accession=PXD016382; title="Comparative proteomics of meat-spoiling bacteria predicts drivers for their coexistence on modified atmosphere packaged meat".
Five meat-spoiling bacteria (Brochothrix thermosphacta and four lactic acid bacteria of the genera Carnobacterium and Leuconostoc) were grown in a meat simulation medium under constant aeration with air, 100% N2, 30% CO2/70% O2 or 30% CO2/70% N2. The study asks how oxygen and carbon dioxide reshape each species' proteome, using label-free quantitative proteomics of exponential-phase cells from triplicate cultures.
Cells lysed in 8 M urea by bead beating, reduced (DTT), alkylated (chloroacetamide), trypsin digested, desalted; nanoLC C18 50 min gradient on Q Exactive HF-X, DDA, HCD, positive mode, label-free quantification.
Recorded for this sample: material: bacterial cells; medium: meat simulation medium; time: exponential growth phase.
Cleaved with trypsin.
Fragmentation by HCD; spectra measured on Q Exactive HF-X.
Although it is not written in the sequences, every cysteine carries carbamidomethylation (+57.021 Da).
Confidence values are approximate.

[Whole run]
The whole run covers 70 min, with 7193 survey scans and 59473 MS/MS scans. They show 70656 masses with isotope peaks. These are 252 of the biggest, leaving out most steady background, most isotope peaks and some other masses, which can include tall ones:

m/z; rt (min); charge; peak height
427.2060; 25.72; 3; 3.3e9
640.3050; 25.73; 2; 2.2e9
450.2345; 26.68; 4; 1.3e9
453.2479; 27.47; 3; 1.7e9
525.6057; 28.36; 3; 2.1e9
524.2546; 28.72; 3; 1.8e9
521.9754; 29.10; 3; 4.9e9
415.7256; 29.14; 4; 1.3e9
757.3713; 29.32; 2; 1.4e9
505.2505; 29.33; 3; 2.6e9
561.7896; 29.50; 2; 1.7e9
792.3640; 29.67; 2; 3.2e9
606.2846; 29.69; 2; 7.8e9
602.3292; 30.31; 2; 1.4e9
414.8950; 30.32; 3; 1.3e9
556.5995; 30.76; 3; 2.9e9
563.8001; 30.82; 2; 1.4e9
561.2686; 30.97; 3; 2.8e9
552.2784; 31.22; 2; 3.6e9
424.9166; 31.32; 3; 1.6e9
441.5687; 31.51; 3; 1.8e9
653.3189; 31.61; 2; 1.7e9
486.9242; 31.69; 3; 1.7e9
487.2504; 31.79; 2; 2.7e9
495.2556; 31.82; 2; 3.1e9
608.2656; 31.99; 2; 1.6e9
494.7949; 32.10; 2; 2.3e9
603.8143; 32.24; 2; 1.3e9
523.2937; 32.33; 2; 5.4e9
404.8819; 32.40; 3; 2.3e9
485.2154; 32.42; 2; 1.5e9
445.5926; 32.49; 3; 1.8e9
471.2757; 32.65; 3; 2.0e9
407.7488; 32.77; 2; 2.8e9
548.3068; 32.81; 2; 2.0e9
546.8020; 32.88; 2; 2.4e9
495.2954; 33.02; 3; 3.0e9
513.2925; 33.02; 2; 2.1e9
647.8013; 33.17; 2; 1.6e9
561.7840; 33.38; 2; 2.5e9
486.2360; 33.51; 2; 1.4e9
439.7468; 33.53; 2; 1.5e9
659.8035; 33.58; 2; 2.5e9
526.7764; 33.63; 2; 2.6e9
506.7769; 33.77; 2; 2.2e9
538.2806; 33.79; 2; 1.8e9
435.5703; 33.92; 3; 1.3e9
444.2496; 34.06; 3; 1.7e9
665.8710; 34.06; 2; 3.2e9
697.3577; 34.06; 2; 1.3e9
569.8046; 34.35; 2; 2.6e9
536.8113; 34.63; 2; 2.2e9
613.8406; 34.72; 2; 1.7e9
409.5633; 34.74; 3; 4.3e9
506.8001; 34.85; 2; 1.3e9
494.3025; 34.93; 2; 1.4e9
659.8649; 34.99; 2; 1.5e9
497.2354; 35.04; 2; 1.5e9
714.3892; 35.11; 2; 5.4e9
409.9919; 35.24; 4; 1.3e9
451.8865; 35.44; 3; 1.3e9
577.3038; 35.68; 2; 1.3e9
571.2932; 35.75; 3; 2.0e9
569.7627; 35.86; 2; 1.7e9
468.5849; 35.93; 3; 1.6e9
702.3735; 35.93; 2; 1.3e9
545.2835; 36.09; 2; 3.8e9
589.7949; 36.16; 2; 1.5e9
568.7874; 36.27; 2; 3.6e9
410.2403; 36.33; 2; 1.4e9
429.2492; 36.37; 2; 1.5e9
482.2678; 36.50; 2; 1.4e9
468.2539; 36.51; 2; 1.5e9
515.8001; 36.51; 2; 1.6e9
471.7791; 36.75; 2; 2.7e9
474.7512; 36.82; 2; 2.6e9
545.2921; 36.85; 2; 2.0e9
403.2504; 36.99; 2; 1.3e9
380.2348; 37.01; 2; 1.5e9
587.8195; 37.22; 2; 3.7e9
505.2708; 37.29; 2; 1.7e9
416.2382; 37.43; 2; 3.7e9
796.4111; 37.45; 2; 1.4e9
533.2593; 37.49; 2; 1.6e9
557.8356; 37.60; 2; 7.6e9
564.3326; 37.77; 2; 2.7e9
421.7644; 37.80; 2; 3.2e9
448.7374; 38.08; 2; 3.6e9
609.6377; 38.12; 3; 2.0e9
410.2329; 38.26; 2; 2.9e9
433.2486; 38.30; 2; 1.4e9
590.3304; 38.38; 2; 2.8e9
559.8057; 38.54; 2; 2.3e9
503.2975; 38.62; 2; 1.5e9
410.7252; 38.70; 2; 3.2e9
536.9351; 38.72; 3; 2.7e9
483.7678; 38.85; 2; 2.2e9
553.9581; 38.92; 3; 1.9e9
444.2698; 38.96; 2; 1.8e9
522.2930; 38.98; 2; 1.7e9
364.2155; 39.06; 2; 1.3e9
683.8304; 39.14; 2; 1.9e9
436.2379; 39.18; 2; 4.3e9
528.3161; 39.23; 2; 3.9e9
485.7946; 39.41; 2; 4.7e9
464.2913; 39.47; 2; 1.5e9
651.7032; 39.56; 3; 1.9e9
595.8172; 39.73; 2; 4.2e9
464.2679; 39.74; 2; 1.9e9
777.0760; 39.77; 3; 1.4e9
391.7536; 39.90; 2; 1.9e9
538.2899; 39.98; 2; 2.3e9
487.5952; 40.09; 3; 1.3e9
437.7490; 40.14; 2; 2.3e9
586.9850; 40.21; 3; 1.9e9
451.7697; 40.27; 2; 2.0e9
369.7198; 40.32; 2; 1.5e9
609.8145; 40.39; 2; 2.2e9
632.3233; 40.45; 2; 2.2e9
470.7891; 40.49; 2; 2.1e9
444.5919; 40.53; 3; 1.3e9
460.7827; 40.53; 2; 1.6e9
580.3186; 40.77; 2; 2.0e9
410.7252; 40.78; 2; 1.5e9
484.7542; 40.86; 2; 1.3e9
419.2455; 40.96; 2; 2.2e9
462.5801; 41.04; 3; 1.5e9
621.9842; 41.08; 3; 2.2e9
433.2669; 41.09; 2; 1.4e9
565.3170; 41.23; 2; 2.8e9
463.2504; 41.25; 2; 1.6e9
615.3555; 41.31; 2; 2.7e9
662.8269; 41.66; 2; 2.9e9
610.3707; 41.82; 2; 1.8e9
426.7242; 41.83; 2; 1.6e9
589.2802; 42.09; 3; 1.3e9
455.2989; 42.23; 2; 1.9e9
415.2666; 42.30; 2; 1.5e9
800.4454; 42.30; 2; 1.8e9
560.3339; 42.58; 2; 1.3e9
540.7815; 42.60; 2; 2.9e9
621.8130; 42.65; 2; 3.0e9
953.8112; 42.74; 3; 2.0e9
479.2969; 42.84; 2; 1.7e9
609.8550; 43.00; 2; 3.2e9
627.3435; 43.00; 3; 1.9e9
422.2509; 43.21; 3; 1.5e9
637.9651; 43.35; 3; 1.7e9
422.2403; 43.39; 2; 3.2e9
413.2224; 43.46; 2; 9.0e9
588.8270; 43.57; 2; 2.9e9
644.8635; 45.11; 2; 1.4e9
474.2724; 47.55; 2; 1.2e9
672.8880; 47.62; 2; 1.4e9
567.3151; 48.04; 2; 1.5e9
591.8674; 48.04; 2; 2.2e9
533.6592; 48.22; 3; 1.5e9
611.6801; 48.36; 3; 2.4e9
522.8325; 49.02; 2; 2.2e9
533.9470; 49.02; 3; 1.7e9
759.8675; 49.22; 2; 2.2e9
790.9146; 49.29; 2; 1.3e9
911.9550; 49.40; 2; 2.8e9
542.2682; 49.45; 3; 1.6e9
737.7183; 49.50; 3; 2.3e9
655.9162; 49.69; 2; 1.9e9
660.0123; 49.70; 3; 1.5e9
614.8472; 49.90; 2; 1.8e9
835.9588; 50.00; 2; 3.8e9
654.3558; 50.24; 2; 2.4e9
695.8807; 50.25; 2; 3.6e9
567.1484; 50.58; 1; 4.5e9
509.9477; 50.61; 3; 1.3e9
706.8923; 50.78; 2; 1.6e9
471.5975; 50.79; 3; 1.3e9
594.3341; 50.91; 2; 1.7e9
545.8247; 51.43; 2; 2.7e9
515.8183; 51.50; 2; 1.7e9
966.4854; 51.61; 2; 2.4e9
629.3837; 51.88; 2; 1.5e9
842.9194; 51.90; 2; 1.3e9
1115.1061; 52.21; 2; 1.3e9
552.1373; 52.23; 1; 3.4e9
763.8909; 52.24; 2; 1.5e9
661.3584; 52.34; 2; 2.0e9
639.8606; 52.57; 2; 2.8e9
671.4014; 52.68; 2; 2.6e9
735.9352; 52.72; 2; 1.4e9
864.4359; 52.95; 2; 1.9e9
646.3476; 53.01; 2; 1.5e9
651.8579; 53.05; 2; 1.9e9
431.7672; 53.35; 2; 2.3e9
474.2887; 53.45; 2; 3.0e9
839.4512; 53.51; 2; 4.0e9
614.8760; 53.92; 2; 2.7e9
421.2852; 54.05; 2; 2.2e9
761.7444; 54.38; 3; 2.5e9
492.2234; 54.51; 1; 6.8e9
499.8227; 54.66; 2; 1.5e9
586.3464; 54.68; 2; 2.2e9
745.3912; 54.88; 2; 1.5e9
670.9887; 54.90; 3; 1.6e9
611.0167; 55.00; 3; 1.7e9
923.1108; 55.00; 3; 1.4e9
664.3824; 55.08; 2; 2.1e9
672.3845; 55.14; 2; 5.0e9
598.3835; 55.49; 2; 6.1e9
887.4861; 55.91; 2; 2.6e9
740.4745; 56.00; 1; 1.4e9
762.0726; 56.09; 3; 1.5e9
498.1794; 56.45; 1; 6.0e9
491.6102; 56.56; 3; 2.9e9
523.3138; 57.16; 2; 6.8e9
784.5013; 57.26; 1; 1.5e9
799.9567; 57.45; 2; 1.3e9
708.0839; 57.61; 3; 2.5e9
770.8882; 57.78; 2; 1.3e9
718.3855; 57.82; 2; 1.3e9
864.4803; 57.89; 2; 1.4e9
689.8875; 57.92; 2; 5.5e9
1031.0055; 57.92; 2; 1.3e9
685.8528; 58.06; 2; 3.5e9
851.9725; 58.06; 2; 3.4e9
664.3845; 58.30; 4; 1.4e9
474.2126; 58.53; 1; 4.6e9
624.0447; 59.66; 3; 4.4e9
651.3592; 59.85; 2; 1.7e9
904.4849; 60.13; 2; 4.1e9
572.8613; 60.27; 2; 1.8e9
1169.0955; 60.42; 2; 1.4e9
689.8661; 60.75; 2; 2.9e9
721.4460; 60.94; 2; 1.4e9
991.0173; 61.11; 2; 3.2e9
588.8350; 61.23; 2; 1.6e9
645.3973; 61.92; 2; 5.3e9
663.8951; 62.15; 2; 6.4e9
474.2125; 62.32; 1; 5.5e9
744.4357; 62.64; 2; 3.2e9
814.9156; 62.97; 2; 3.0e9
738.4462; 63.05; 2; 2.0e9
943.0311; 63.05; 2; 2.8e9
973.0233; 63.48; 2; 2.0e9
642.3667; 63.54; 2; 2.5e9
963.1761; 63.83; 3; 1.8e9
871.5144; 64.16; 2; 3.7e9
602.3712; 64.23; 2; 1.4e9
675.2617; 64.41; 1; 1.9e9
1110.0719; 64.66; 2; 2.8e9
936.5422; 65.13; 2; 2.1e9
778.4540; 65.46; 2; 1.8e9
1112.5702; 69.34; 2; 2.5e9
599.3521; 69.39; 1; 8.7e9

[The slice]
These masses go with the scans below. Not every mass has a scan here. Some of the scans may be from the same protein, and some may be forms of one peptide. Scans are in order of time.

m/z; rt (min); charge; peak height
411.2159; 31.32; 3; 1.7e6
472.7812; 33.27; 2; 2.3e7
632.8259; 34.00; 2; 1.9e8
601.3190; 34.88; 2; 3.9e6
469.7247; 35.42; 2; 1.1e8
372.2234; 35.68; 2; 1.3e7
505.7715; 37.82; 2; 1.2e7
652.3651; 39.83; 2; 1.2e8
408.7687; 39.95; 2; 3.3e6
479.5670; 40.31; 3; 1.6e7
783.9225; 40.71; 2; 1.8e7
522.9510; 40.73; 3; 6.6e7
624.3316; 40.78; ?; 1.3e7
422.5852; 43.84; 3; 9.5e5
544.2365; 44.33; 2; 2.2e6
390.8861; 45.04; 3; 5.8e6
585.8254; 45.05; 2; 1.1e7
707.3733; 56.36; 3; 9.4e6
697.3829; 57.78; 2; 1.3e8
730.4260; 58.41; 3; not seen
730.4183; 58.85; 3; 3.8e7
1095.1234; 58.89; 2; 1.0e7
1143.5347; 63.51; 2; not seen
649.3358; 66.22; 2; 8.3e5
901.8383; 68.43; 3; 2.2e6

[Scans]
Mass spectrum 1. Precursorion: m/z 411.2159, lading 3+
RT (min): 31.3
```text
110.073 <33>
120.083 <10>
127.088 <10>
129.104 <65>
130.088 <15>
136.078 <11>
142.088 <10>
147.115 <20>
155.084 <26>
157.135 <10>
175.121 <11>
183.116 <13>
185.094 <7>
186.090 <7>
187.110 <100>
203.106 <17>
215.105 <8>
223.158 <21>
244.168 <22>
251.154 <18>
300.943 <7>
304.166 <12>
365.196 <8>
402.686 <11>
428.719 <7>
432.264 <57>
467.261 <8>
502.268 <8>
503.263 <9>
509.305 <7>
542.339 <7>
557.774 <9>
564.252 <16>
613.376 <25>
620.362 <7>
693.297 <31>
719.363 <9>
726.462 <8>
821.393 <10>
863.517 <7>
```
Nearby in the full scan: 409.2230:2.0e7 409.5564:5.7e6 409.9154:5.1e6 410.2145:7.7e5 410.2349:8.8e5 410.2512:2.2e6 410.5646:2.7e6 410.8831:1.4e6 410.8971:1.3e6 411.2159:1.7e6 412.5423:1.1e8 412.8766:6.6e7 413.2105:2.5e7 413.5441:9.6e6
Top candidate: VQFHTVDAADK via the M+1 peak (confidence 0.70); else something else (confidence 0.30)
Source protein: Peptidase (CKN69_02915, A0A7Z8CZN2), if the peptide is right
Assignments:
```text
110.073 <33> "imm. H"
120.083 <10> "imm. F"
127.088 <10> "unknown"
129.104 <65> "unknown"
130.088 <15> "y1-NH3"
136.078 <11> "unknown"
142.088 <10> "unknown"
147.115 <20> "y1"
155.084 <26> "unknown"
157.135 <10> "unknown"
175.121 <11> "unknown"
183.116 <13> "unknown"
185.094 <7> "unknown"
186.090 <7> "unknown"
187.110 <100> "unknown"
203.106 <17> "unknown"
215.105 <8> "unknown"
223.158 <21> "unknown"
244.168 <22> "unknown"
251.154 <18> "unknown"
300.943 <7> "unknown"
304.166 <12> "unknown"
365.196 <8> "unknown"
402.686 <11> "unknown"
428.719 <7> "y8^2"
432.264 <57> "unknown"
467.261 <8> "unknown"
502.268 <8> "unknown"
503.263 <9> "unknown"
509.305 <7> "unknown"
542.339 <7> "unknown"
557.774 <9> "unknown"
564.252 <16> "unknown"
613.376 <25> "unknown"
620.362 <7> "unknown"
693.297 <31> "unknown"
719.363 <9> "y7"
726.462 <8> "unknown"
821.393 <10> "unknown"
863.517 <7> "unknown"
```

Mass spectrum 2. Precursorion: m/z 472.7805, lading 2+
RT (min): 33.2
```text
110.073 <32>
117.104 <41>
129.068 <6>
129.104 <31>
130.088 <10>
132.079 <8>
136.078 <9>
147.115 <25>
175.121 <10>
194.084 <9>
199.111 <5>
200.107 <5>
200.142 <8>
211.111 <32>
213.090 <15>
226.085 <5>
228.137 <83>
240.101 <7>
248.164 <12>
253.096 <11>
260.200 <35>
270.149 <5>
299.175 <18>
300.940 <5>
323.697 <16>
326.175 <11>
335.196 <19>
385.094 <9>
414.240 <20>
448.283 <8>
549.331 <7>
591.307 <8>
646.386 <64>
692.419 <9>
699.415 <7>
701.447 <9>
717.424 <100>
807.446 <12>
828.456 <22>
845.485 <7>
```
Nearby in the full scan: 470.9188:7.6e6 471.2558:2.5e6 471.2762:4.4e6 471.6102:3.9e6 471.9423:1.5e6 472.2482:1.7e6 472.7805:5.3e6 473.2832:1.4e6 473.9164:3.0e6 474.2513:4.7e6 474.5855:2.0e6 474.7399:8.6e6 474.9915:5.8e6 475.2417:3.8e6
Top candidate: VQAPTLSTK (confidence 0.99)
Source protein: DUF4828 domain-containing protein (MX635_09995, A0AAW8RC89)
Assignments:
```text
110.073 <32> "unknown"
117.104 <41> "unknown"
129.068 <6> "unknown"
129.104 <31> "y1-H2O"
130.088 <10> "y1-NH3"
132.079 <8> "unknown"
136.078 <9> "unknown"
147.115 <25> "y1"
175.121 <10> "unknown"
194.084 <9> "unknown"
199.111 <5> "PT internal"
200.107 <5> "QA internal"
200.142 <8> "a2"
211.111 <32> "b2-NH3"
213.090 <15> "unknown"
226.085 <5> "unknown"
228.137 <83> "b2"
240.101 <7> "unknown"
248.164 <12> "y2"
253.096 <11> "unknown"
260.200 <35> "unknown"
270.149 <5> "APT internal"
299.175 <18> "b3"
300.940 <5> "unknown"
323.697 <16> "y6^2"
326.175 <11> "unknown"
335.196 <19> "y3"
385.094 <9> "unknown"
414.240 <20> "y8-H2O^2"
448.283 <8> "y4"
549.331 <7> "y5"
591.307 <8> "unknown"
646.386 <64> "y6"
692.419 <9> "unknown"
699.415 <7> "y7-H2O"
701.447 <9> "unknown"
717.424 <100> "y7"
807.446 <12> "unknown"
828.456 <22> "y8-NH3"
845.485 <7> "y8"
```

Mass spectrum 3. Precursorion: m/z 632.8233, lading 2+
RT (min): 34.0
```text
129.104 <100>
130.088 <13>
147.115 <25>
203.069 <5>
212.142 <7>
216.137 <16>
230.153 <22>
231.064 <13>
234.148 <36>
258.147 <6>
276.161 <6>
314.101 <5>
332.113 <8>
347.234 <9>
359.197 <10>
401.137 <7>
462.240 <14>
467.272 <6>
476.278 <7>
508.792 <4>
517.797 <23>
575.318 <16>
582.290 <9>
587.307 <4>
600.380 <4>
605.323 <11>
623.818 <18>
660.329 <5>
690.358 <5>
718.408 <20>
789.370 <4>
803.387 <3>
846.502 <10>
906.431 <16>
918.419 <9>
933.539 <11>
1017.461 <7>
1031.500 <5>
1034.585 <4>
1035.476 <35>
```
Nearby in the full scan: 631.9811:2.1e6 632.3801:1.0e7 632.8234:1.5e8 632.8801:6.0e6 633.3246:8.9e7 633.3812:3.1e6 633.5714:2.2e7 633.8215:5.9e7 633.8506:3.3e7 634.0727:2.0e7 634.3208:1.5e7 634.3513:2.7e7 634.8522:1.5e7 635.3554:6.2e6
Top candidate: DDTSKLEEISK (confidence 0.99)
Source protein: Serine hydroxymethyltransferase (glyA, A0AAW8R6U3)
Assignments:
```text
129.104 <100> "y1-H2O"
130.088 <13> "y1-NH3"
147.115 <25> "y1"
203.069 <5> "a2"
212.142 <7> "unknown"
216.137 <16> "y2-H2O"
230.153 <22> "unknown"
231.064 <13> "b2"
234.148 <36> "y2"
258.147 <6> "unknown"
276.161 <6> "unknown"
314.101 <5> "b3-H2O"
332.113 <8> "b3"
347.234 <9> "y3"
359.197 <10> "unknown"
401.137 <7> "b4-H2O"
462.240 <14> "unknown"
467.272 <6> "y8^2"
476.278 <7> "y4"
508.792 <4> "y9-H2O^2"
517.797 <23> "y9^2"
575.318 <16> "unknown"
582.290 <9> "unknown"
587.307 <4> "y5-H2O"
600.380 <4> "unknown"
605.323 <11> "y5"
623.818 <18> "precursor-H2O^2"
660.329 <5> "b6"
690.358 <5> "unknown"
718.408 <20> "y6"
789.370 <4> "b7"
803.387 <3> "unknown"
846.502 <10> "y7"
906.431 <16> "unknown"
918.419 <9> "b8"
933.539 <11> "y8"
1017.461 <7> "unknown"
1031.500 <5> "b9"
1034.585 <4> "y9"
1035.476 <35> "unknown"
```

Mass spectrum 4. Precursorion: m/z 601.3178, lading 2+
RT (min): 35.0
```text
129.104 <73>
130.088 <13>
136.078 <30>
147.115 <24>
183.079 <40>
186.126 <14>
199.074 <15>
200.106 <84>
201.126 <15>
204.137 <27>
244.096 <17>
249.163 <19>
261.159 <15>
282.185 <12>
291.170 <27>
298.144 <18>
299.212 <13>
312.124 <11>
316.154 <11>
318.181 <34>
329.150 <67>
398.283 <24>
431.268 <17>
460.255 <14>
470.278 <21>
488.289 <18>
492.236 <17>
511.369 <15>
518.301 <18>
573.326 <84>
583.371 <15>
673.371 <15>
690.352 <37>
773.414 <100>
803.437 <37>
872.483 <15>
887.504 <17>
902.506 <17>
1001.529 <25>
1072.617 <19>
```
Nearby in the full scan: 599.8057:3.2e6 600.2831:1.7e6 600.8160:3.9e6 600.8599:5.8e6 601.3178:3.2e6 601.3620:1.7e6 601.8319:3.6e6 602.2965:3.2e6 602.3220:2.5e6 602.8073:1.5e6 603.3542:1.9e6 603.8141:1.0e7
Top candidate: AQEVPALSEEK via the M+1 peak (confidence 0.99)
Source protein: Peptidase (CKN69_02915, A0A7Z8CZN2)
Assignments:
```text
129.104 <73> "y1-H2O"
130.088 <13> "y1-NH3"
136.078 <30> "unknown"
147.115 <24> "y1"
183.079 <40> "b2-NH3"
186.126 <14> "unknown"
199.074 <15> "unknown"
200.106 <84> "b2"
201.126 <15> "unknown"
204.137 <27> "unknown"
244.096 <17> "unknown"
249.163 <19> "unknown"
261.159 <15> "unknown"
282.185 <12> "PAL internal"
291.170 <27> "unknown"
298.144 <18> "unknown"
299.212 <13> "unknown"
312.124 <11> "b3-NH3"
316.154 <11> "unknown"
318.181 <34> "unknown"
329.150 <67> "b3"
398.283 <24> "unknown"
431.268 <17> "unknown"
460.255 <14> "unknown"
470.278 <21> "unknown"
488.289 <18> "unknown"
492.236 <17> "y4"
511.369 <15> "unknown"
518.301 <18> "unknown"
573.326 <84> "unknown"
583.371 <15> "unknown"
673.371 <15> "unknown"
690.352 <37> "unknown"
773.414 <100> "y7"
803.437 <37> "unknown"
872.483 <15> "y8"
887.504 <17> "unknown"
902.506 <17> "unknown"
1001.529 <25> "y9"
1072.617 <19> "unknown"
```

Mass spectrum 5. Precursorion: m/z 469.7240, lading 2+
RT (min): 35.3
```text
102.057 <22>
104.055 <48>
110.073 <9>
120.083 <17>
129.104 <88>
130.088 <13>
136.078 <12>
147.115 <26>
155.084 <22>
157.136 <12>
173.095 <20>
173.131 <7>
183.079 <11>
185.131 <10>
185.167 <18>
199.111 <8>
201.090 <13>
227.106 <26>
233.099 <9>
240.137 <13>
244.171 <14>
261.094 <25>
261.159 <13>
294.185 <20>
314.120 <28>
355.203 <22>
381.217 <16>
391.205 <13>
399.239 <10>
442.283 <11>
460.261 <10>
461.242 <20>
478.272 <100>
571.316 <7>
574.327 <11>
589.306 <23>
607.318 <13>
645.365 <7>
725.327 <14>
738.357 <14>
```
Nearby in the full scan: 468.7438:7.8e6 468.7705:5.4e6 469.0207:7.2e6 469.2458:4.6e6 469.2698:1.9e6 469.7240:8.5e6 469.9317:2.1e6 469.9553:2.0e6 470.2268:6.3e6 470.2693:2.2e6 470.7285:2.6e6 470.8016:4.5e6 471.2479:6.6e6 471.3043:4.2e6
Top candidate: EAMEPSFK (confidence 0.99)
Source protein: Serine hydroxymethyltransferase (glyA, A0AAW8R6U3)
Assignments:
```text
102.057 <22> "a1"
104.055 <48> "imm. M"
110.073 <9> "unknown"
120.083 <17> "imm. F"
129.104 <88> "y1-H2O"
130.088 <13> "y1-NH3"
136.078 <12> "unknown"
147.115 <26> "y1"
155.084 <22> "unknown"
157.136 <12> "unknown"
173.095 <20> "a2"
173.131 <7> "unknown"
183.079 <11> "b2-H2O"
185.131 <10> "unknown"
185.167 <18> "unknown"
199.111 <8> "EP-CO internal"
201.090 <13> "b2"
227.106 <26> "EP internal"
233.099 <9> "ME-CO internal"
240.137 <13> "unknown"
244.171 <14> "unknown"
261.094 <25> "ME internal"
261.159 <13> "unknown"
294.185 <20> "y2"
314.120 <28> "b3-H2O"
355.203 <22> "unknown"
381.217 <16> "y3"
391.205 <13> "unknown"
399.239 <10> "unknown"
442.283 <11> "unknown"
460.261 <10> "y4-H2O"
461.242 <20> "y4-NH3"
478.272 <100> "y4"
571.316 <7> "unknown"
574.327 <11> "unknown"
589.306 <23> "y5-H2O"
607.318 <13> "y5"
645.365 <7> "unknown"
725.327 <14> "unknown"
738.357 <14> "y6"
```

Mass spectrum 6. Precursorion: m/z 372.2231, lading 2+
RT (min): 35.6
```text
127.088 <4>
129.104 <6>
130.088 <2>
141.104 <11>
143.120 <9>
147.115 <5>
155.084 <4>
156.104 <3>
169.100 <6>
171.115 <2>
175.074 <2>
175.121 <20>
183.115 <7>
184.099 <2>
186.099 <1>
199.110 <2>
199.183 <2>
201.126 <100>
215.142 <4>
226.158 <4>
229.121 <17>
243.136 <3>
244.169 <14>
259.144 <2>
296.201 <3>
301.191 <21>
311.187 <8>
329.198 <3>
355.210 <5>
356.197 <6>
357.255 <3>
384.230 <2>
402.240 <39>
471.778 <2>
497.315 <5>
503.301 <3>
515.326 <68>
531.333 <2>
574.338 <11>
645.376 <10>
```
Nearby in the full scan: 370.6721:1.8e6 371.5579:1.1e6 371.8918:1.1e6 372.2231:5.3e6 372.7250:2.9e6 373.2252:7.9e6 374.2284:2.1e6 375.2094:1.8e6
Top candidate: DLITGPK (confidence 0.99)
Source protein: Transcriptional regulator (CKN69_06505, A0A2R8A2V3)
Assignments:
```text
127.088 <4> "GP-CO internal"
129.104 <6> "y1-H2O"
130.088 <2> "y1-NH3"
141.104 <11> "unknown"
143.120 <9> "unknown"
147.115 <5> "y1"
155.084 <4> "GP internal"
156.104 <3> "unknown"
169.100 <6> "unknown"
171.115 <2> "unknown"
175.074 <2> "unknown"
175.121 <20> "unknown"
183.115 <7> "unknown"
184.099 <2> "unknown"
186.099 <1> "unknown"
199.110 <2> "unknown"
199.183 <2> "unknown"
201.126 <100> "a2"
215.142 <4> "IT internal"
226.158 <4> "y2-H2O"
229.121 <17> "b2"
243.136 <3> "unknown"
244.169 <14> "y2"
259.144 <2> "unknown"
296.201 <3> "unknown"
301.191 <21> "y3"
311.187 <8> "unknown"
329.198 <3> "unknown"
355.210 <5> "unknown"
356.197 <6> "unknown"
357.255 <3> "unknown"
384.230 <2> "y4-H2O"
402.240 <39> "y4"
471.778 <2> "unknown"
497.315 <5> "y5-H2O"
503.301 <3> "unknown"
515.326 <68> "y5"
531.333 <2> "unknown"
574.338 <11> "unknown"
645.376 <10> "unknown"
```

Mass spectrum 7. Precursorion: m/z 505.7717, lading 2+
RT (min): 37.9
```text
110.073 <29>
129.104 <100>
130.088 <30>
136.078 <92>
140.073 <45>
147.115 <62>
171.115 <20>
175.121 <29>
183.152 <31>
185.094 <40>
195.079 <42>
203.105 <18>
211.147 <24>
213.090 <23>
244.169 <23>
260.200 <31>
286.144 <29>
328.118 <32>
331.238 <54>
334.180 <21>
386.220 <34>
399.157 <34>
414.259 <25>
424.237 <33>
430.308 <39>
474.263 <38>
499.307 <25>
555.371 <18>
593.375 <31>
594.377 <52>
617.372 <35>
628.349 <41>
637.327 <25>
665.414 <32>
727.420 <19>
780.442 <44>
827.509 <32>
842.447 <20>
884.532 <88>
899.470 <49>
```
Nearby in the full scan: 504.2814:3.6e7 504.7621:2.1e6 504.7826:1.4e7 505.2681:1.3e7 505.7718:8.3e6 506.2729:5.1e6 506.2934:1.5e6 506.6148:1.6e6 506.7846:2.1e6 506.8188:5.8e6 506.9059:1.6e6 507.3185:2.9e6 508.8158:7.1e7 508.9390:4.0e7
Top candidate: ETDAYVALK via the M+1 peak (confidence 0.85); else something else (confidence 0.15)
Source protein: UPF0342 protein MX635_07290 (MX635_07290, A0AAW8R8U0)
Assignments:
```text
110.073 <29> "unknown"
129.104 <100> "y1-H2O"
130.088 <30> "y1-NH3"
136.078 <92> "imm. Y"
140.073 <45> "unknown"
147.115 <62> "y1"
171.115 <20> "unknown"
175.121 <29> "unknown"
183.152 <31> "unknown"
185.094 <40> "unknown"
195.079 <42> "unknown"
203.105 <18> "a2"
211.147 <24> "unknown"
213.090 <23> "b2-H2O"
244.169 <23> "unknown"
260.200 <31> "y2"
286.144 <29> "unknown"
328.118 <32> "b3-H2O"
331.238 <54> "y3"
334.180 <21> "AYV internal"
386.220 <34> "unknown"
399.157 <34> "b4-H2O"
414.259 <25> "unknown"
424.237 <33> "unknown"
430.308 <39> "y4"
474.263 <38> "unknown"
499.307 <25> "unknown"
555.371 <18> "unknown"
593.375 <31> "y5"
594.377 <52> "y5 13C"
617.372 <35> "unknown"
628.349 <41> "unknown"
637.327 <25> "unknown"
665.414 <32> "unknown"
727.420 <19> "unknown"
780.442 <44> "unknown"
827.509 <32> "unknown"
842.447 <20> "unknown"
884.532 <88> "unknown"
899.470 <49> "unknown"
```

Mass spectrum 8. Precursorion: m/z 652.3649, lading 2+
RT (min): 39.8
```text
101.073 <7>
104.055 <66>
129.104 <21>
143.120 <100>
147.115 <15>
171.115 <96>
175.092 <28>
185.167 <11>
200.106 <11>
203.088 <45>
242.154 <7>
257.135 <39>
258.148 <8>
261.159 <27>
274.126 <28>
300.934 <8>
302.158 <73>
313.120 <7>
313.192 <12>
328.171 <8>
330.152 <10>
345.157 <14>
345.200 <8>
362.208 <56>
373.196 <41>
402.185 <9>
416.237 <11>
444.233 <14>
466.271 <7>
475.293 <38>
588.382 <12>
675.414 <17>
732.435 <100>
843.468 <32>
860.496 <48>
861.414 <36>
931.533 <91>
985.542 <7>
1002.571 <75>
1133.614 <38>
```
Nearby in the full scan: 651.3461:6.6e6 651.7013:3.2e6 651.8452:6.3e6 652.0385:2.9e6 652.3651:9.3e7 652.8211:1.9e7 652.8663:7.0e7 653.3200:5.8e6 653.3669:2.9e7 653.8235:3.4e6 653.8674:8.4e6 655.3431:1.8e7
Top candidate: AVMAAQGSILTNK (confidence 0.99)
Source protein: Serine hydroxymethyltransferase (glyA, A0AAW8R6U3)
Assignments:
```text
101.073 <7> "imm. Q"
104.055 <66> "imm. M"
129.104 <21> "y1-H2O"
143.120 <100> "a2"
147.115 <15> "y1"
171.115 <96> "b2"
175.092 <28> "MA-CO internal"
185.167 <11> "unknown"
200.106 <11> "AQ internal"
203.088 <45> "MA internal"
242.154 <7> "unknown"
257.135 <39> "unknown"
258.148 <8> "GSI internal"
261.159 <27> "y2"
274.126 <28> "MAA internal"
300.934 <8> "unknown"
302.158 <73> "b3"
313.120 <7> "unknown"
313.192 <12> "unknown"
328.171 <8> "unknown"
330.152 <10> "unknown"
345.157 <14> "unknown"
345.200 <8> "a4"
362.208 <56> "y3"
373.196 <41> "b4"
402.185 <9> "MAAQ internal"
416.237 <11> "a5"
444.233 <14> "b5"
466.271 <7> "y9^2"
475.293 <38> "y4"
588.382 <12> "y5"
675.414 <17> "y6"
732.435 <100> "y7"
843.468 <32> "y8-NH3"
860.496 <48> "y8"
861.414 <36> "unknown"
931.533 <91> "y9"
985.542 <7> "y10-NH3"
1002.571 <75> "y10"
1133.614 <38> "y11"
```

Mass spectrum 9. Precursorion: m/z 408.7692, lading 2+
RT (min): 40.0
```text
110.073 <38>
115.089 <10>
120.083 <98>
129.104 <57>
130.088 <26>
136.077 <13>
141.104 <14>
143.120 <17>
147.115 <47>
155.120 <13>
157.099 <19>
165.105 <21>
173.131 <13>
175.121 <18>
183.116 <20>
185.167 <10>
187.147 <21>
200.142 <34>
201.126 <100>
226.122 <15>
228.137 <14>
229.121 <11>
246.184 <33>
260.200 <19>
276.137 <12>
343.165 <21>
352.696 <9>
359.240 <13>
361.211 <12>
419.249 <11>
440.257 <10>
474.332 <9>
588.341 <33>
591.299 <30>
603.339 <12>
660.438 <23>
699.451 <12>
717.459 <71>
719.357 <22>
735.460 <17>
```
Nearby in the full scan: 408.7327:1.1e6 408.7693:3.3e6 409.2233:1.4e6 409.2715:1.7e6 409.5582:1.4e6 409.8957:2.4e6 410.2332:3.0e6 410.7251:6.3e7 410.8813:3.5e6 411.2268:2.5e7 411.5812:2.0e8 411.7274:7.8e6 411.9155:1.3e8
Top candidate: VGSVTLLK (confidence 0.99)
Source protein: Peptidase (CKN69_02915, A0A7Z8CZN2)
Assignments:
```text
110.073 <38> "unknown"
115.089 <10> "unknown"
120.083 <98> "unknown"
129.104 <57> "a2"
130.088 <26> "y1-NH3"
136.077 <13> "unknown"
141.104 <14> "unknown"
143.120 <17> "unknown"
147.115 <47> "y1"
155.120 <13> "unknown"
157.099 <19> "b2"
165.105 <21> "unknown"
173.131 <13> "unknown"
175.121 <18> "unknown"
183.116 <20> "unknown"
185.167 <10> "unknown"
187.147 <21> "unknown"
200.142 <34> "unknown"
201.126 <100> "unknown"
226.122 <15> "b3-H2O"
228.137 <14> "unknown"
229.121 <11> "unknown"
246.184 <33> "unknown"
260.200 <19> "y2"
276.137 <12> "unknown"
343.165 <21> "unknown"
352.696 <9> "unknown"
359.240 <13> "unknown"
361.211 <12> "unknown"
419.249 <11> "unknown"
440.257 <10> "unknown"
474.332 <9> "y4"
588.341 <33> "unknown"
591.299 <30> "unknown"
603.339 <12> "unknown"
660.438 <23> "y6"
699.451 <12> "y7-H2O"
717.459 <71> "y7"
719.357 <22> "unknown"
735.460 <17> "unknown"
```

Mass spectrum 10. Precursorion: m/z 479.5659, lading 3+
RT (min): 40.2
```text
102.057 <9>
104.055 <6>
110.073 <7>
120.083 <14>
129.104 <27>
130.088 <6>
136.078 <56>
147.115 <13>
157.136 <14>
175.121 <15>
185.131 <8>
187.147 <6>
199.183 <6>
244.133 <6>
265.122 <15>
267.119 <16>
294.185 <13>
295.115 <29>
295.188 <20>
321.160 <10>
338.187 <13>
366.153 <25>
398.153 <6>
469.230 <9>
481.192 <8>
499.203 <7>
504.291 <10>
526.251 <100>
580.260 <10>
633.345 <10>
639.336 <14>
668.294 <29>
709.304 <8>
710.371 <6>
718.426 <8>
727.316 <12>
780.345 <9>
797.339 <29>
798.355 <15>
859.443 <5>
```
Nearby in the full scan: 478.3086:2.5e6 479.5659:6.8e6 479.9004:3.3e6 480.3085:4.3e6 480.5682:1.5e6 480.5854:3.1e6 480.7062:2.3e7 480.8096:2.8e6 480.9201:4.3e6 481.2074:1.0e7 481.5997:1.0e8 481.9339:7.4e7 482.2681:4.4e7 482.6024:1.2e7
Top candidate: EMHTVEAIGMYR (confidence 0.99)
Source protein: MarR family transcriptional regulator (MX635_10660, A0A2R7ZZI1)
Assignments:
```text
102.057 <9> "a1"
104.055 <6> "imm. M"
110.073 <7> "imm. H"
120.083 <14> "unknown"
129.104 <27> "unknown"
130.088 <6> "unknown"
136.078 <56> "imm. Y"
147.115 <13> "unknown"
157.136 <14> "AI-CO internal"
175.121 <15> "y1"
185.131 <8> "AI internal"
187.147 <6> "unknown"
199.183 <6> "unknown"
244.133 <6> "unknown"
265.122 <15> "unknown"
267.119 <16> "MY-CO internal"
294.185 <13> "unknown"
295.115 <29> "MY internal"
295.188 <20> "unknown"
321.160 <10> "y2-NH3"
338.187 <13> "y2"
366.153 <25> "unknown"
398.153 <6> "b3"
469.230 <9> "y3"
481.192 <8> "b4-H2O"
499.203 <7> "b4"
504.291 <10> "unknown"
526.251 <100> "y4"
580.260 <10> "b5-H2O"
633.345 <10> "unknown"
639.336 <14> "y5"
668.294 <29> "unknown"
709.304 <8> "b6-H2O"
710.371 <6> "y6"
718.426 <8> "unknown"
727.316 <12> "b6"
780.345 <9> "b7-H2O"
797.339 <29> "unknown"
798.355 <15> "b7"
859.443 <5> "unknown"
```

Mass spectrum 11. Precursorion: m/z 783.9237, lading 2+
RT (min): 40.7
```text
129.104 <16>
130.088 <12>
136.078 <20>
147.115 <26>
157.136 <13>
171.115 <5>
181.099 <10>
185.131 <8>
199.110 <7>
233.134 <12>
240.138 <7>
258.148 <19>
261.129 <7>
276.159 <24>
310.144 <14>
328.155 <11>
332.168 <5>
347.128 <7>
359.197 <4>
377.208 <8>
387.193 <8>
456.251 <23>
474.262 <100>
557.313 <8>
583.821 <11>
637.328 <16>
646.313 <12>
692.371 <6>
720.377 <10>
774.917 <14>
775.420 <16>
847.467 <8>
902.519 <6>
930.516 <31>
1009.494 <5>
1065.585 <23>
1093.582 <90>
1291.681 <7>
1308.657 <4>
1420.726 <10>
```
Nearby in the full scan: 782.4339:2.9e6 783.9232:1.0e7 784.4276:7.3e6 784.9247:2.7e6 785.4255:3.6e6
Top candidate: ALTDRYPLYPTEK (confidence 0.99)
Source protein: Serine hydroxymethyltransferase (glyA, A0AAW8R6U3)
Assignments:
```text
129.104 <16> "y1-H2O"
130.088 <12> "y1-NH3"
136.078 <20> "imm. Y"
147.115 <26> "y1"
157.136 <13> "a2"
171.115 <5> "PT-CO internal"
181.099 <10> "PT-H2O internal"
185.131 <8> "b2"
199.110 <7> "PT internal"
233.134 <12> "unknown"
240.138 <7> "unknown"
258.148 <19> "y2-H2O"
261.129 <7> "unknown"
276.159 <24> "y2"
310.144 <14> "PTE-H2O internal"
328.155 <11> "PTE internal"
332.168 <5> "unknown"
347.128 <7> "unknown"
359.197 <4> "y3-H2O"
377.208 <8> "y3"
387.193 <8> "unknown"
456.251 <23> "y4-H2O"
474.262 <100> "y4"
557.313 <8> "b5"
583.821 <11> "y9^2"
637.328 <16> "y5"
646.313 <12> "unknown"
692.371 <6> "unknown"
720.377 <10> "b6"
774.917 <14> "precursor-H2O^2"
775.420 <16> "precursor-H2O^2 13C"
847.467 <8> "y7"
902.519 <6> "a8"
930.516 <31> "b8"
1009.494 <5> "unknown"
1065.585 <23> "a9"
1093.582 <90> "b9"
1291.681 <7> "b11"
1308.657 <4> "unknown"
1420.726 <10> "b12"
```

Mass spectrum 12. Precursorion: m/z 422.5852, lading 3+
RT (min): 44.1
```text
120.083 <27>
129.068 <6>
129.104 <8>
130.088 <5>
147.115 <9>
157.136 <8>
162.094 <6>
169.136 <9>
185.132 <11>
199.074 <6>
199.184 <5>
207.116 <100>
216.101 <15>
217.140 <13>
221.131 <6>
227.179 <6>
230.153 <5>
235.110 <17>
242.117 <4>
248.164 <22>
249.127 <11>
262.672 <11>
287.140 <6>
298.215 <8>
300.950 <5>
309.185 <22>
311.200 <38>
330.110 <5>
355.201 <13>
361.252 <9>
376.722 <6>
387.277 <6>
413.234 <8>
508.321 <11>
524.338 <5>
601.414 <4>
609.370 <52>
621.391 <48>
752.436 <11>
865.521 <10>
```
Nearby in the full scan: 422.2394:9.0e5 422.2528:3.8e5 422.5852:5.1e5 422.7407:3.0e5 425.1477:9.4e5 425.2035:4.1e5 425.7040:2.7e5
Top candidate: not identified

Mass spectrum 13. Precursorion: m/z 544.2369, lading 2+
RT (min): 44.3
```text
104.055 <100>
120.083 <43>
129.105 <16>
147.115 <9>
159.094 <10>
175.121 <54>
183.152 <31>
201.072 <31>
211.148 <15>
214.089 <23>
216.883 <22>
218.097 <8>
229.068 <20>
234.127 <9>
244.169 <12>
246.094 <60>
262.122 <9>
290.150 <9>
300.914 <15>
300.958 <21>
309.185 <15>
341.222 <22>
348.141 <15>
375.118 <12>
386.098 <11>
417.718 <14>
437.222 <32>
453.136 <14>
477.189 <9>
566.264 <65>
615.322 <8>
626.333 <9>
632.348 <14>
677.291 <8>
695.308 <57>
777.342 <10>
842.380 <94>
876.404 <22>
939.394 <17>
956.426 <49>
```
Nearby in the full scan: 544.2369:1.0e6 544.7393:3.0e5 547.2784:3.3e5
Top candidate: MNFEEFDR (confidence 0.99)
Source protein: Serine hydroxymethyltransferase (glyA, A0AAW8R6U3)
Assignments:
```text
104.055 <100> "imm. M"
120.083 <43> "imm. F"
129.105 <16> "unknown"
147.115 <9> "unknown"
159.094 <10> "unknown"
175.121 <54> "y1"
183.152 <31> "unknown"
201.072 <31> "unknown"
211.148 <15> "unknown"
214.089 <23> "unknown"
216.883 <22> "unknown"
218.097 <8> "a2"
229.068 <20> "b2-NH3"
234.127 <9> "NF-CO internal"
244.169 <12> "unknown"
246.094 <60> "b2"
262.122 <9> "NF internal"
290.150 <9> "y2"
300.914 <15> "unknown"
300.958 <21> "unknown"
309.185 <15> "unknown"
341.222 <22> "unknown"
348.141 <15> "unknown"
375.118 <12> "unknown"
386.098 <11> "unknown"
417.718 <14> "unknown"
437.222 <32> "y3"
453.136 <14> "unknown"
477.189 <9> "unknown"
566.264 <65> "y4"
615.322 <8> "unknown"
626.333 <9> "unknown"
632.348 <14> "unknown"
677.291 <8> "unknown"
695.308 <57> "y5"
777.342 <10> "unknown"
842.380 <94> "y6"
876.404 <22> "unknown"
939.394 <17> "y7-NH3"
956.426 <49> "y7"
```

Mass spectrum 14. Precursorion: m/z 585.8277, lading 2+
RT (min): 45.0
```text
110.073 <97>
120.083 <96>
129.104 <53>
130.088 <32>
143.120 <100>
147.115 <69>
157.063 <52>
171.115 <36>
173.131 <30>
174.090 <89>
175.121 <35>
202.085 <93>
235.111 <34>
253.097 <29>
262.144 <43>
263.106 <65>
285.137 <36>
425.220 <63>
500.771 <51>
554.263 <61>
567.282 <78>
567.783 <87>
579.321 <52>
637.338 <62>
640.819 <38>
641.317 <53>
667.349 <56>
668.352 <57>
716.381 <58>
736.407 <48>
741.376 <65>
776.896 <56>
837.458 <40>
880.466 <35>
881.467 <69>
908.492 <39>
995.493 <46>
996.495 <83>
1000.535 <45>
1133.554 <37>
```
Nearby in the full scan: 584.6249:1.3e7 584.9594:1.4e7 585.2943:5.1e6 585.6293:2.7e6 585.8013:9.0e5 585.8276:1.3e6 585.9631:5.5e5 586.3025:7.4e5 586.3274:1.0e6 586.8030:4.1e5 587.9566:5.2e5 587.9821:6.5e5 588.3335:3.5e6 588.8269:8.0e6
Top candidate: GLGNLHGFLDK (confidence 0.99)
Source protein: MarR family transcriptional regulator (MX635_10660, A0A2R7ZZI1)
Assignments:
```text
110.073 <97> "imm. H"
120.083 <96> "imm. F"
129.104 <53> "y1-H2O"
130.088 <32> "y1-NH3"
143.120 <100> "a2"
147.115 <69> "y1"
157.063 <52> "unknown"
171.115 <36> "b2"
173.131 <30> "unknown"
174.090 <89> "unknown"
175.121 <35> "unknown"
202.085 <93> "unknown"
235.111 <34> "unknown"
253.097 <29> "unknown"
262.144 <43> "y2"
263.106 <65> "unknown"
285.137 <36> "unknown"
425.220 <63> "unknown"
500.771 <51> "y9^2"
554.263 <61> "unknown"
567.282 <78> "unknown"
567.783 <87> "unknown"
579.321 <52> "y5"
637.338 <62> "unknown"
640.819 <38> "unknown"
641.317 <53> "unknown"
667.349 <56> "unknown"
668.352 <57> "unknown"
716.381 <58> "y6"
736.407 <48> "unknown"
741.376 <65> "unknown"
776.896 <56> "unknown"
837.458 <40> "unknown"
880.466 <35> "unknown"
881.467 <69> "unknown"
908.492 <39> "unknown"
995.493 <46> "unknown"
996.495 <83> "unknown"
1000.535 <45> "y9"
1133.554 <37> "unknown"
```
Probable second peptide in the scan: FDATVEVAYR, charge 2, m/z 585.80; its peaks: 175.121 y1; 263.106 b2; 637.338 y5; 736.407 y6; 837.458 y7; 908.492 y8

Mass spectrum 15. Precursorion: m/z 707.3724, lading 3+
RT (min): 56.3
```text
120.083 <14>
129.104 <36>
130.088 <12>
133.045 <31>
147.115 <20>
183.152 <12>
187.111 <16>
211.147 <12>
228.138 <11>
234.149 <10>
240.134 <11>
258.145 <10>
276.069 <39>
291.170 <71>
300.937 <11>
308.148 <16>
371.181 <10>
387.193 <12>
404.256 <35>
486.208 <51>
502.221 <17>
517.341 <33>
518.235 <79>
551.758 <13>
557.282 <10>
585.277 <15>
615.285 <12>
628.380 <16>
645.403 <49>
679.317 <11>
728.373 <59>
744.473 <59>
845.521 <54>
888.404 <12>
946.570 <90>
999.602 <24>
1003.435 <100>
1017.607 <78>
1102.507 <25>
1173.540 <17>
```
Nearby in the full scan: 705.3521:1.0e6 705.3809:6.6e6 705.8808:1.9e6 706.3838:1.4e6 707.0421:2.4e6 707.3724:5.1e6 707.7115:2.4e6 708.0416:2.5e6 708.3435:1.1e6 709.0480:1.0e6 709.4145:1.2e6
Top candidate: KEEMPLCDVATTVQLIGSK via the M+1 peak (confidence 0.99)
Source protein: Transcriptional regulator (CKN69_06505, A0A2R8A2V3)
Assignments:
```text
120.083 <14> "unknown"
129.104 <36> "y1-H2O"
130.088 <12> "y1-NH3"
133.045 <31> "imm. C(cam)"
147.115 <20> "y1"
183.152 <12> "PL-CO internal"
187.111 <16> "unknown"
211.147 <12> "PL internal"
228.138 <11> "VQ internal"
234.149 <10> "y2"
240.134 <11> "b2-H2O"
258.145 <10> "b2"
276.069 <39> "CD internal"
291.170 <71> "y3"
300.937 <11> "unknown"
308.148 <16> "b5^2"
371.181 <10> "PLC internal"
387.193 <12> "b3"
404.256 <35> "y4"
486.208 <51> "PLCD internal"
502.221 <17> "b8^2"
517.341 <33> "y5"
518.235 <79> "b4"
551.758 <13> "b9^2"
557.282 <10> "unknown"
585.277 <15> "PLCDV internal"
615.285 <12> "b5"
628.380 <16> "y6-NH3"
645.403 <49> "y6"
679.317 <11> "b12-H2O^2"
728.373 <59> "b6"
744.473 <59> "y7"
845.521 <54> "y8"
888.404 <12> "b7"
946.570 <90> "y9"
999.602 <24> "y10-H2O"
1003.435 <100> "b8"
1017.607 <78> "y10"
1102.507 <25> "b9"
1173.540 <17> "b10"
```

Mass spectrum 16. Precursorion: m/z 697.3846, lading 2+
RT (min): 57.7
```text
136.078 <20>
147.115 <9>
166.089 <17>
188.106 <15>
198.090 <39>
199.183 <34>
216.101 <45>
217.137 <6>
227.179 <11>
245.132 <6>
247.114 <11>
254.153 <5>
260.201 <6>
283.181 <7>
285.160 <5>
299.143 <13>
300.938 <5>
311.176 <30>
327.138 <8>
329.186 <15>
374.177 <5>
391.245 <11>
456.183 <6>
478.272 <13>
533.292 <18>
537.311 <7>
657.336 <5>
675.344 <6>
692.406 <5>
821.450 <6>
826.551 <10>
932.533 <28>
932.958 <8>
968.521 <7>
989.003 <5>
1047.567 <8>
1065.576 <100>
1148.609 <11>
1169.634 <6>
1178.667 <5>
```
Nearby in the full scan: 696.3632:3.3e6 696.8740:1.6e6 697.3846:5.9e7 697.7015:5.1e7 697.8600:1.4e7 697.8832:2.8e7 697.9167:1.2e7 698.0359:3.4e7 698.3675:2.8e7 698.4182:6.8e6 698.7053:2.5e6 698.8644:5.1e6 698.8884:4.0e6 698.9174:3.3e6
Top candidate: NTIPFETLSPFK (confidence 0.99)
Source protein: Serine hydroxymethyltransferase (glyA, A0AAW8R6U3)
Assignments:
```text
136.078 <20> "unknown"
147.115 <9> "y1"
166.089 <17> "unknown"
188.106 <15> "a2"
198.090 <39> "b2-H2O"
199.183 <34> "unknown"
216.101 <45> "b2"
217.137 <6> "PF-CO internal"
227.179 <11> "unknown"
245.132 <6> "PF internal"
247.114 <11> "unknown"
254.153 <5> "unknown"
260.201 <6> "unknown"
283.181 <7> "unknown"
285.160 <5> "unknown"
299.143 <13> "unknown"
300.938 <5> "unknown"
311.176 <30> "b3-H2O"
327.138 <8> "unknown"
329.186 <15> "b3"
374.177 <5> "PFE internal"
391.245 <11> "unknown"
456.183 <6> "unknown"
478.272 <13> "y4"
533.292 <18> "y9^2"
537.311 <7> "unknown"
657.336 <5> "unknown"
675.344 <6> "PFETLS internal"
692.406 <5> "y6"
821.450 <6> "y7"
826.551 <10> "unknown"
932.533 <28> "unknown"
932.958 <8> "unknown"
968.521 <7> "y8"
989.003 <5> "unknown"
1047.567 <8> "y9-H2O"
1065.576 <100> "y9"
1148.609 <11> "unknown"
1169.634 <6> "unknown"
1178.667 <5> "y10"
```

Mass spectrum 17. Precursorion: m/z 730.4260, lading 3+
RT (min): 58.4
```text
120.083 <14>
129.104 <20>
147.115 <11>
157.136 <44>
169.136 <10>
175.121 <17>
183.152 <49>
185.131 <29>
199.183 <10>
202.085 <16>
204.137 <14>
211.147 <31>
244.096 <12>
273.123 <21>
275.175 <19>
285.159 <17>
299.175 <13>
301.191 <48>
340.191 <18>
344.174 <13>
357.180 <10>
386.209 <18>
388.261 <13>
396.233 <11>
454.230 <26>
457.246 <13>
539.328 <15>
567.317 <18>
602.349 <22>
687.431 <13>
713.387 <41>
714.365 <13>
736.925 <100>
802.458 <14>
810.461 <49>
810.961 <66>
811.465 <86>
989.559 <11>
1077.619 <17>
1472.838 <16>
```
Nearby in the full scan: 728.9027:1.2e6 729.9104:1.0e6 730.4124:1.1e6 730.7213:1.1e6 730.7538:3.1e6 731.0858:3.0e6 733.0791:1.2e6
Top candidate: ALNSAIFPGIQGGPLEHVIAGK (confidence 0.90)
Source protein: Serine hydroxymethyltransferase (glyA, A0AAW8R6U3)
Assignments:
```text
120.083 <14> "imm. F"
129.104 <20> "y1-H2O"
147.115 <11> "y1"
157.136 <44> "a2"
169.136 <10> "unknown"
175.121 <17> "unknown"
183.152 <49> "unknown"
185.131 <29> "b2"
199.183 <10> "unknown"
202.085 <16> "unknown"
204.137 <14> "y2"
211.147 <31> "unknown"
244.096 <12> "unknown"
273.123 <21> "NSA internal"
275.175 <19> "y3"
285.159 <17> "unknown"
299.175 <13> "b3"
301.191 <48> "unknown"
340.191 <18> "PLE internal"
344.174 <13> "unknown"
357.180 <10> "unknown"
386.209 <18> "b4"
388.261 <13> "y4"
396.233 <11> "PGIQ internal"
454.230 <26> "unknown"
457.246 <13> "b5"
539.328 <15> "unknown"
567.317 <18> "unknown"
602.349 <22> "unknown"
687.431 <13> "unknown"
713.387 <41> "unknown"
714.365 <13> "unknown"
736.925 <100> "y15^2"
802.458 <14> "unknown"
810.461 <49> "y16^2"
810.961 <66> "y16^2 13C"
811.465 <86> "y16^2 13C2"
989.559 <11> "unknown"
1077.619 <17> "y11"
1472.838 <16> "y15"
```

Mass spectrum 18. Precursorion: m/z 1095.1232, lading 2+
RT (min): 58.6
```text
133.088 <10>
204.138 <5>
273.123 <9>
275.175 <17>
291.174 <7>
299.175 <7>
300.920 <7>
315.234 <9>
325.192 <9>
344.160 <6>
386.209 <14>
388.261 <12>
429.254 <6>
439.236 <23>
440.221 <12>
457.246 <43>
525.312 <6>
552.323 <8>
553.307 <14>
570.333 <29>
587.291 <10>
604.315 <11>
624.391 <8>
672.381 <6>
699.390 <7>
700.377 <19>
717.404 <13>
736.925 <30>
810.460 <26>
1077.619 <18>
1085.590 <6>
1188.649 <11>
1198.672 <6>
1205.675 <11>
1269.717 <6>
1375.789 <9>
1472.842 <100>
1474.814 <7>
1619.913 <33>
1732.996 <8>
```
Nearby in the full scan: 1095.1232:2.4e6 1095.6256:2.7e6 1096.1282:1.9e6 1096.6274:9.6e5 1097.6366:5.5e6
Same neutral mass as scan 17, at another charge and at about the same time. Shared peaks include scan 17's b5, y2, y3, y4, y11, y15, y15^2 and y16^2.
Top candidate: ALNSAIFPGIQGGPLEHVIAGK (confidence 0.99)
Source protein: Serine hydroxymethyltransferase (glyA, A0AAW8R6U3)
Assignments:
```text
133.088 <10> "unknown"
204.138 <5> "y2"
273.123 <9> "NSA internal"
275.175 <17> "y3"
291.174 <7> "unknown"
299.175 <7> "b3"
300.920 <7> "unknown"
315.234 <9> "unknown"
325.192 <9> "GGPL internal"
344.160 <6> "unknown"
386.209 <14> "b4"
388.261 <12> "y4"
429.254 <6> "a5"
439.236 <23> "b5-H2O"
440.221 <12> "b5-NH3"
457.246 <43> "b5"
525.312 <6> "unknown"
552.323 <8> "b6-H2O"
553.307 <14> "b6-NH3"
570.333 <29> "b6"
587.291 <10> "unknown"
604.315 <11> "unknown"
624.391 <8> "y6"
672.381 <6> "unknown"
699.390 <7> "b7-H2O"
700.377 <19> "b7-NH3"
717.404 <13> "b7"
736.925 <30> "y15^2"
810.460 <26> "y16^2"
1077.619 <18> "y11"
1085.590 <6> "unknown"
1188.649 <11> "y12-NH3"
1198.672 <6> "unknown"
1205.675 <11> "y12"
1269.717 <6> "unknown"
1375.789 <9> "y14"
1472.842 <100> "y15"
1474.814 <7> "unknown"
1619.913 <33> "y16"
1732.996 <8> "y17"
```

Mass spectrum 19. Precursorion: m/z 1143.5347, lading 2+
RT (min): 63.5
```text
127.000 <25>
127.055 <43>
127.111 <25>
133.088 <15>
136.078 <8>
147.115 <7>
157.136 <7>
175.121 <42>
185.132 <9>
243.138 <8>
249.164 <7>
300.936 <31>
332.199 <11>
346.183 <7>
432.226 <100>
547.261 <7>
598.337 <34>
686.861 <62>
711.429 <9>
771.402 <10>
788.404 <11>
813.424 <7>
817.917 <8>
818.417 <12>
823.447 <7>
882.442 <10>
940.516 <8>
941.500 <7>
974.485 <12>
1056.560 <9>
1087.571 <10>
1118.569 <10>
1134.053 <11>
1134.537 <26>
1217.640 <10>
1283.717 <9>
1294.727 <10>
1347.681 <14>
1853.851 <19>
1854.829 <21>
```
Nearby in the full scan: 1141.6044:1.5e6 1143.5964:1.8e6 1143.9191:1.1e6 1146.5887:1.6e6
Top candidate: MNFEEFDRELWGAIDQER via the M+1 peak (confidence 0.90)
Source protein: Serine hydroxymethyltransferase (glyA, A0AAW8R6U3)
Assignments:
```text
127.000 <25> "unknown"
127.055 <43> "unknown"
127.111 <25> "unknown"
133.088 <15> "unknown"
136.078 <8> "unknown"
147.115 <7> "unknown"
157.136 <7> "unknown"
175.121 <42> "y1"
185.132 <9> "unknown"
243.138 <8> "unknown"
249.164 <7> "unknown"
300.936 <31> "unknown"
332.199 <11> "unknown"
346.183 <7> "unknown"
432.226 <100> "y3"
547.261 <7> "y4"
598.337 <34> "unknown"
686.861 <62> "y11^2"
711.429 <9> "unknown"
771.402 <10> "unknown"
788.404 <11> "y7"
813.424 <7> "unknown"
817.917 <8> "y13^2"
818.417 <12> "y13^2 13C"
823.447 <7> "unknown"
882.442 <10> "y14^2"
940.516 <8> "unknown"
941.500 <7> "unknown"
974.485 <12> "y8"
1056.560 <9> "unknown"
1087.571 <10> "y9"
1118.569 <10> "unknown"
1134.053 <11> "unknown"
1134.537 <26> "precursor-NH3^2"
1217.640 <10> "unknown"
1283.717 <9> "unknown"
1294.727 <10> "unknown"
1347.681 <14> "unknown"
1853.851 <19> "b15"
1854.829 <21> "unknown"
```

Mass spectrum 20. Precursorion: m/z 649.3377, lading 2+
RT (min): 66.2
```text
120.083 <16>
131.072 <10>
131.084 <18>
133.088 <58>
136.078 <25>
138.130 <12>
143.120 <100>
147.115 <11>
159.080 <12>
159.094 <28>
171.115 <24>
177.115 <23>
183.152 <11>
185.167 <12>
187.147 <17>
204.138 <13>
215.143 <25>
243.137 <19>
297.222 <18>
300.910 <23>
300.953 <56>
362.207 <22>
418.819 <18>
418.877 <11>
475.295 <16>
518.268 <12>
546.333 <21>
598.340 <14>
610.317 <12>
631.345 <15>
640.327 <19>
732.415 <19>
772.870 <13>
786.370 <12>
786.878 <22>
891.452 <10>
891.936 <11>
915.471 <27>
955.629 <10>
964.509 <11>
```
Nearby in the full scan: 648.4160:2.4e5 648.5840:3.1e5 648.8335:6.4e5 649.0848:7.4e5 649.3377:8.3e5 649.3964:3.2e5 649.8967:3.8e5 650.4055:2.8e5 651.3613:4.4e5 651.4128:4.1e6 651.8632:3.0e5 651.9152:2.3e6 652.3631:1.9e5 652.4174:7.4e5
Top candidate: unassigned

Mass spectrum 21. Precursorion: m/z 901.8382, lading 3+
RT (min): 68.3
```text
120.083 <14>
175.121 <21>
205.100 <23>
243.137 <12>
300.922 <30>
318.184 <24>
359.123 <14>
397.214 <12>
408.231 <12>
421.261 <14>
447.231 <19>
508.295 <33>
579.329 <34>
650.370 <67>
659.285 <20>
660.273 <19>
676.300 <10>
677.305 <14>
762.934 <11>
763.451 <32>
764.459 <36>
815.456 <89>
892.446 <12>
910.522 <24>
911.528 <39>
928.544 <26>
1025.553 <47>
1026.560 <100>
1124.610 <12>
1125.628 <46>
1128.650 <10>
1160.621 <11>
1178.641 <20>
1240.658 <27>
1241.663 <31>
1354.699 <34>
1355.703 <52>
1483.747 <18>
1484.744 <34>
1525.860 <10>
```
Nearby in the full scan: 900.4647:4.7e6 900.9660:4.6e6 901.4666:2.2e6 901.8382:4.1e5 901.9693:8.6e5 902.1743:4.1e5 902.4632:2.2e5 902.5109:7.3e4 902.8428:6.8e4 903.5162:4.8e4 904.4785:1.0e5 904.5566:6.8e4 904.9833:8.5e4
Top candidate: VPPHIEYQLTPLGESLLPVIEAMR via the M+1 peak (confidence 0.60); else something else (confidence 0.40)
Source protein: Transcriptional regulator (CKN69_06505, A0A2R8A2V3), if the peptide is right
Assignments:
```text
120.083 <14> "unknown"
175.121 <21> "y1"
205.100 <23> "unknown"
243.137 <12> "unknown"
300.922 <30> "unknown"
318.184 <24> "unknown"
359.123 <14> "unknown"
397.214 <12> "PLGE internal"
408.231 <12> "y7^2"
421.261 <14> "unknown"
447.231 <19> "unknown"
508.295 <33> "unknown"
579.329 <34> "unknown"
650.370 <67> "unknown"
659.285 <20> "unknown"
660.273 <19> "unknown"
676.300 <10> "unknown"
677.305 <14> "unknown"
762.934 <11> "y14^2"
763.451 <32> "unknown"
764.459 <36> "unknown"
815.456 <89> "y7"
892.446 <12> "unknown"
910.522 <24> "y8-H2O"
911.528 <39> "y8-NH3"
928.544 <26> "y8"
1025.553 <47> "unknown"
1026.560 <100> "unknown"
1124.610 <12> "unknown"
1125.628 <46> "unknown"
1128.650 <10> "y10"
1160.621 <11> "b10-H2O"
1178.641 <20> "b10"
1240.658 <27> "y11-NH3"
1241.663 <31> "y11-NH3 13C"
1354.699 <34> "unknown"
1355.703 <52> "unknown"
1483.747 <18> "unknown"
1484.744 <34> "unknown"
1525.860 <10> "unknown"
```

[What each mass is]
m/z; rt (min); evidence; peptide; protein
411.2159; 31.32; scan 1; VQFHTVDAADK via the M+1 peak (uncertain); Peptidase (A0A7Z8CZN2), if the peptide is right
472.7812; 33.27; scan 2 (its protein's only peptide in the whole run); VQAPTLSTK; DUF4828 domain-containing protein (A0AAW8RC89) (rests on one peptide)
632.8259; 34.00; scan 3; DDTSKLEEISK; glyA
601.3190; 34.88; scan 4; AQEVPALSEEK via the M+1 peak; Peptidase (A0A7Z8CZN2)
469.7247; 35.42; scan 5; EAMEPSFK; glyA
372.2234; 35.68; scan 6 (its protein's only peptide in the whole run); DLITGPK; Transcriptional regulator (A0A2R8A2V3) (rests on one peptide)
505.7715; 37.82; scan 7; ETDAYVALK via the M+1 peak; UPF0342 protein MX635_07290 (A0AAW8R8U0)
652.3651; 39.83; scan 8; AVMAAQGSILTNK; glyA
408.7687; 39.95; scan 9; VGSVTLLK; Peptidase (A0A7Z8CZN2)
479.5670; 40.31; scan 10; EMHTVEAIGMYR; MarR family transcriptional regulator (A0A2R7ZZI1)
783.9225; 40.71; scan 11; ALTDRYPLYPTEK; glyA
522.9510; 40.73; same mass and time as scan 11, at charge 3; ALTDRYPLYPTEK; glyA
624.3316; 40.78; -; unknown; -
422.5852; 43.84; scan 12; unknown; -
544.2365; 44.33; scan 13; MNFEEFDR; glyA
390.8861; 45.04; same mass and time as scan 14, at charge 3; GLGNLHGFLDK; MarR family transcriptional regulator (A0A2R7ZZI1)
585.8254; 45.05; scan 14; GLGNLHGFLDK; MarR family transcriptional regulator (A0A2R7ZZI1)
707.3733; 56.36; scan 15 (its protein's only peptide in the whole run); KEEMPLCDVATTVQLIGSK via the M+1 peak; Transcriptional regulator (A0A2R8A2V3) (rests on one peptide)
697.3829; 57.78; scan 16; NTIPFETLSPFK; glyA
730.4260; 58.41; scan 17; ALNSAIFPGIQGGPLEHVIAGK; glyA
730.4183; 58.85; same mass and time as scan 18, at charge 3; ALNSAIFPGIQGGPLEHVIAGK; glyA
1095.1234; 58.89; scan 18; ALNSAIFPGIQGGPLEHVIAGK; glyA
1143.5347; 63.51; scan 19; MNFEEFDRELWGAIDQER via the M+1 peak; glyA
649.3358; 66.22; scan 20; unknown; -
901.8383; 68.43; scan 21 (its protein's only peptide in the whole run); VPPHIEYQLTPLGESLLPVIEAMR via the M+1 peak (uncertain); Transcriptional regulator (A0A2R8A2V3), if the peptide is right (rests on one peptide)

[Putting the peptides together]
- Scans 3, 5, 8, 11, 13, 16, 17, 18 and 19: 8 peptides of Serine hydroxymethyltransferase (glyA, A0AAW8R6U3). These scans cover residues 1-18, 37-49, 244-265, 271-278, 340-351, 387-397 and 401-413 of its 413 residues.
- Scans 4 and 9: 2 peptides of Peptidase (CKN69_02915, A0A7Z8CZN2). These scans cover residues 64-74 and 362-369 of its 1351 residues. Scan 1 may belong here too.
- Scans 6 and 15: 2 peptides of Transcriptional regulator (CKN69_06505, A0A2R8A2V3). These scans cover residues 4-22 and 30-36 of its 110 residues. Scan 21 may belong here too.
- Scans 10 and 14: 2 peptides of MarR family transcriptional regulator (MX635_10660, A0A2R7ZZI1). These scans cover residues 39-50 and 134-144 of its 153 residues.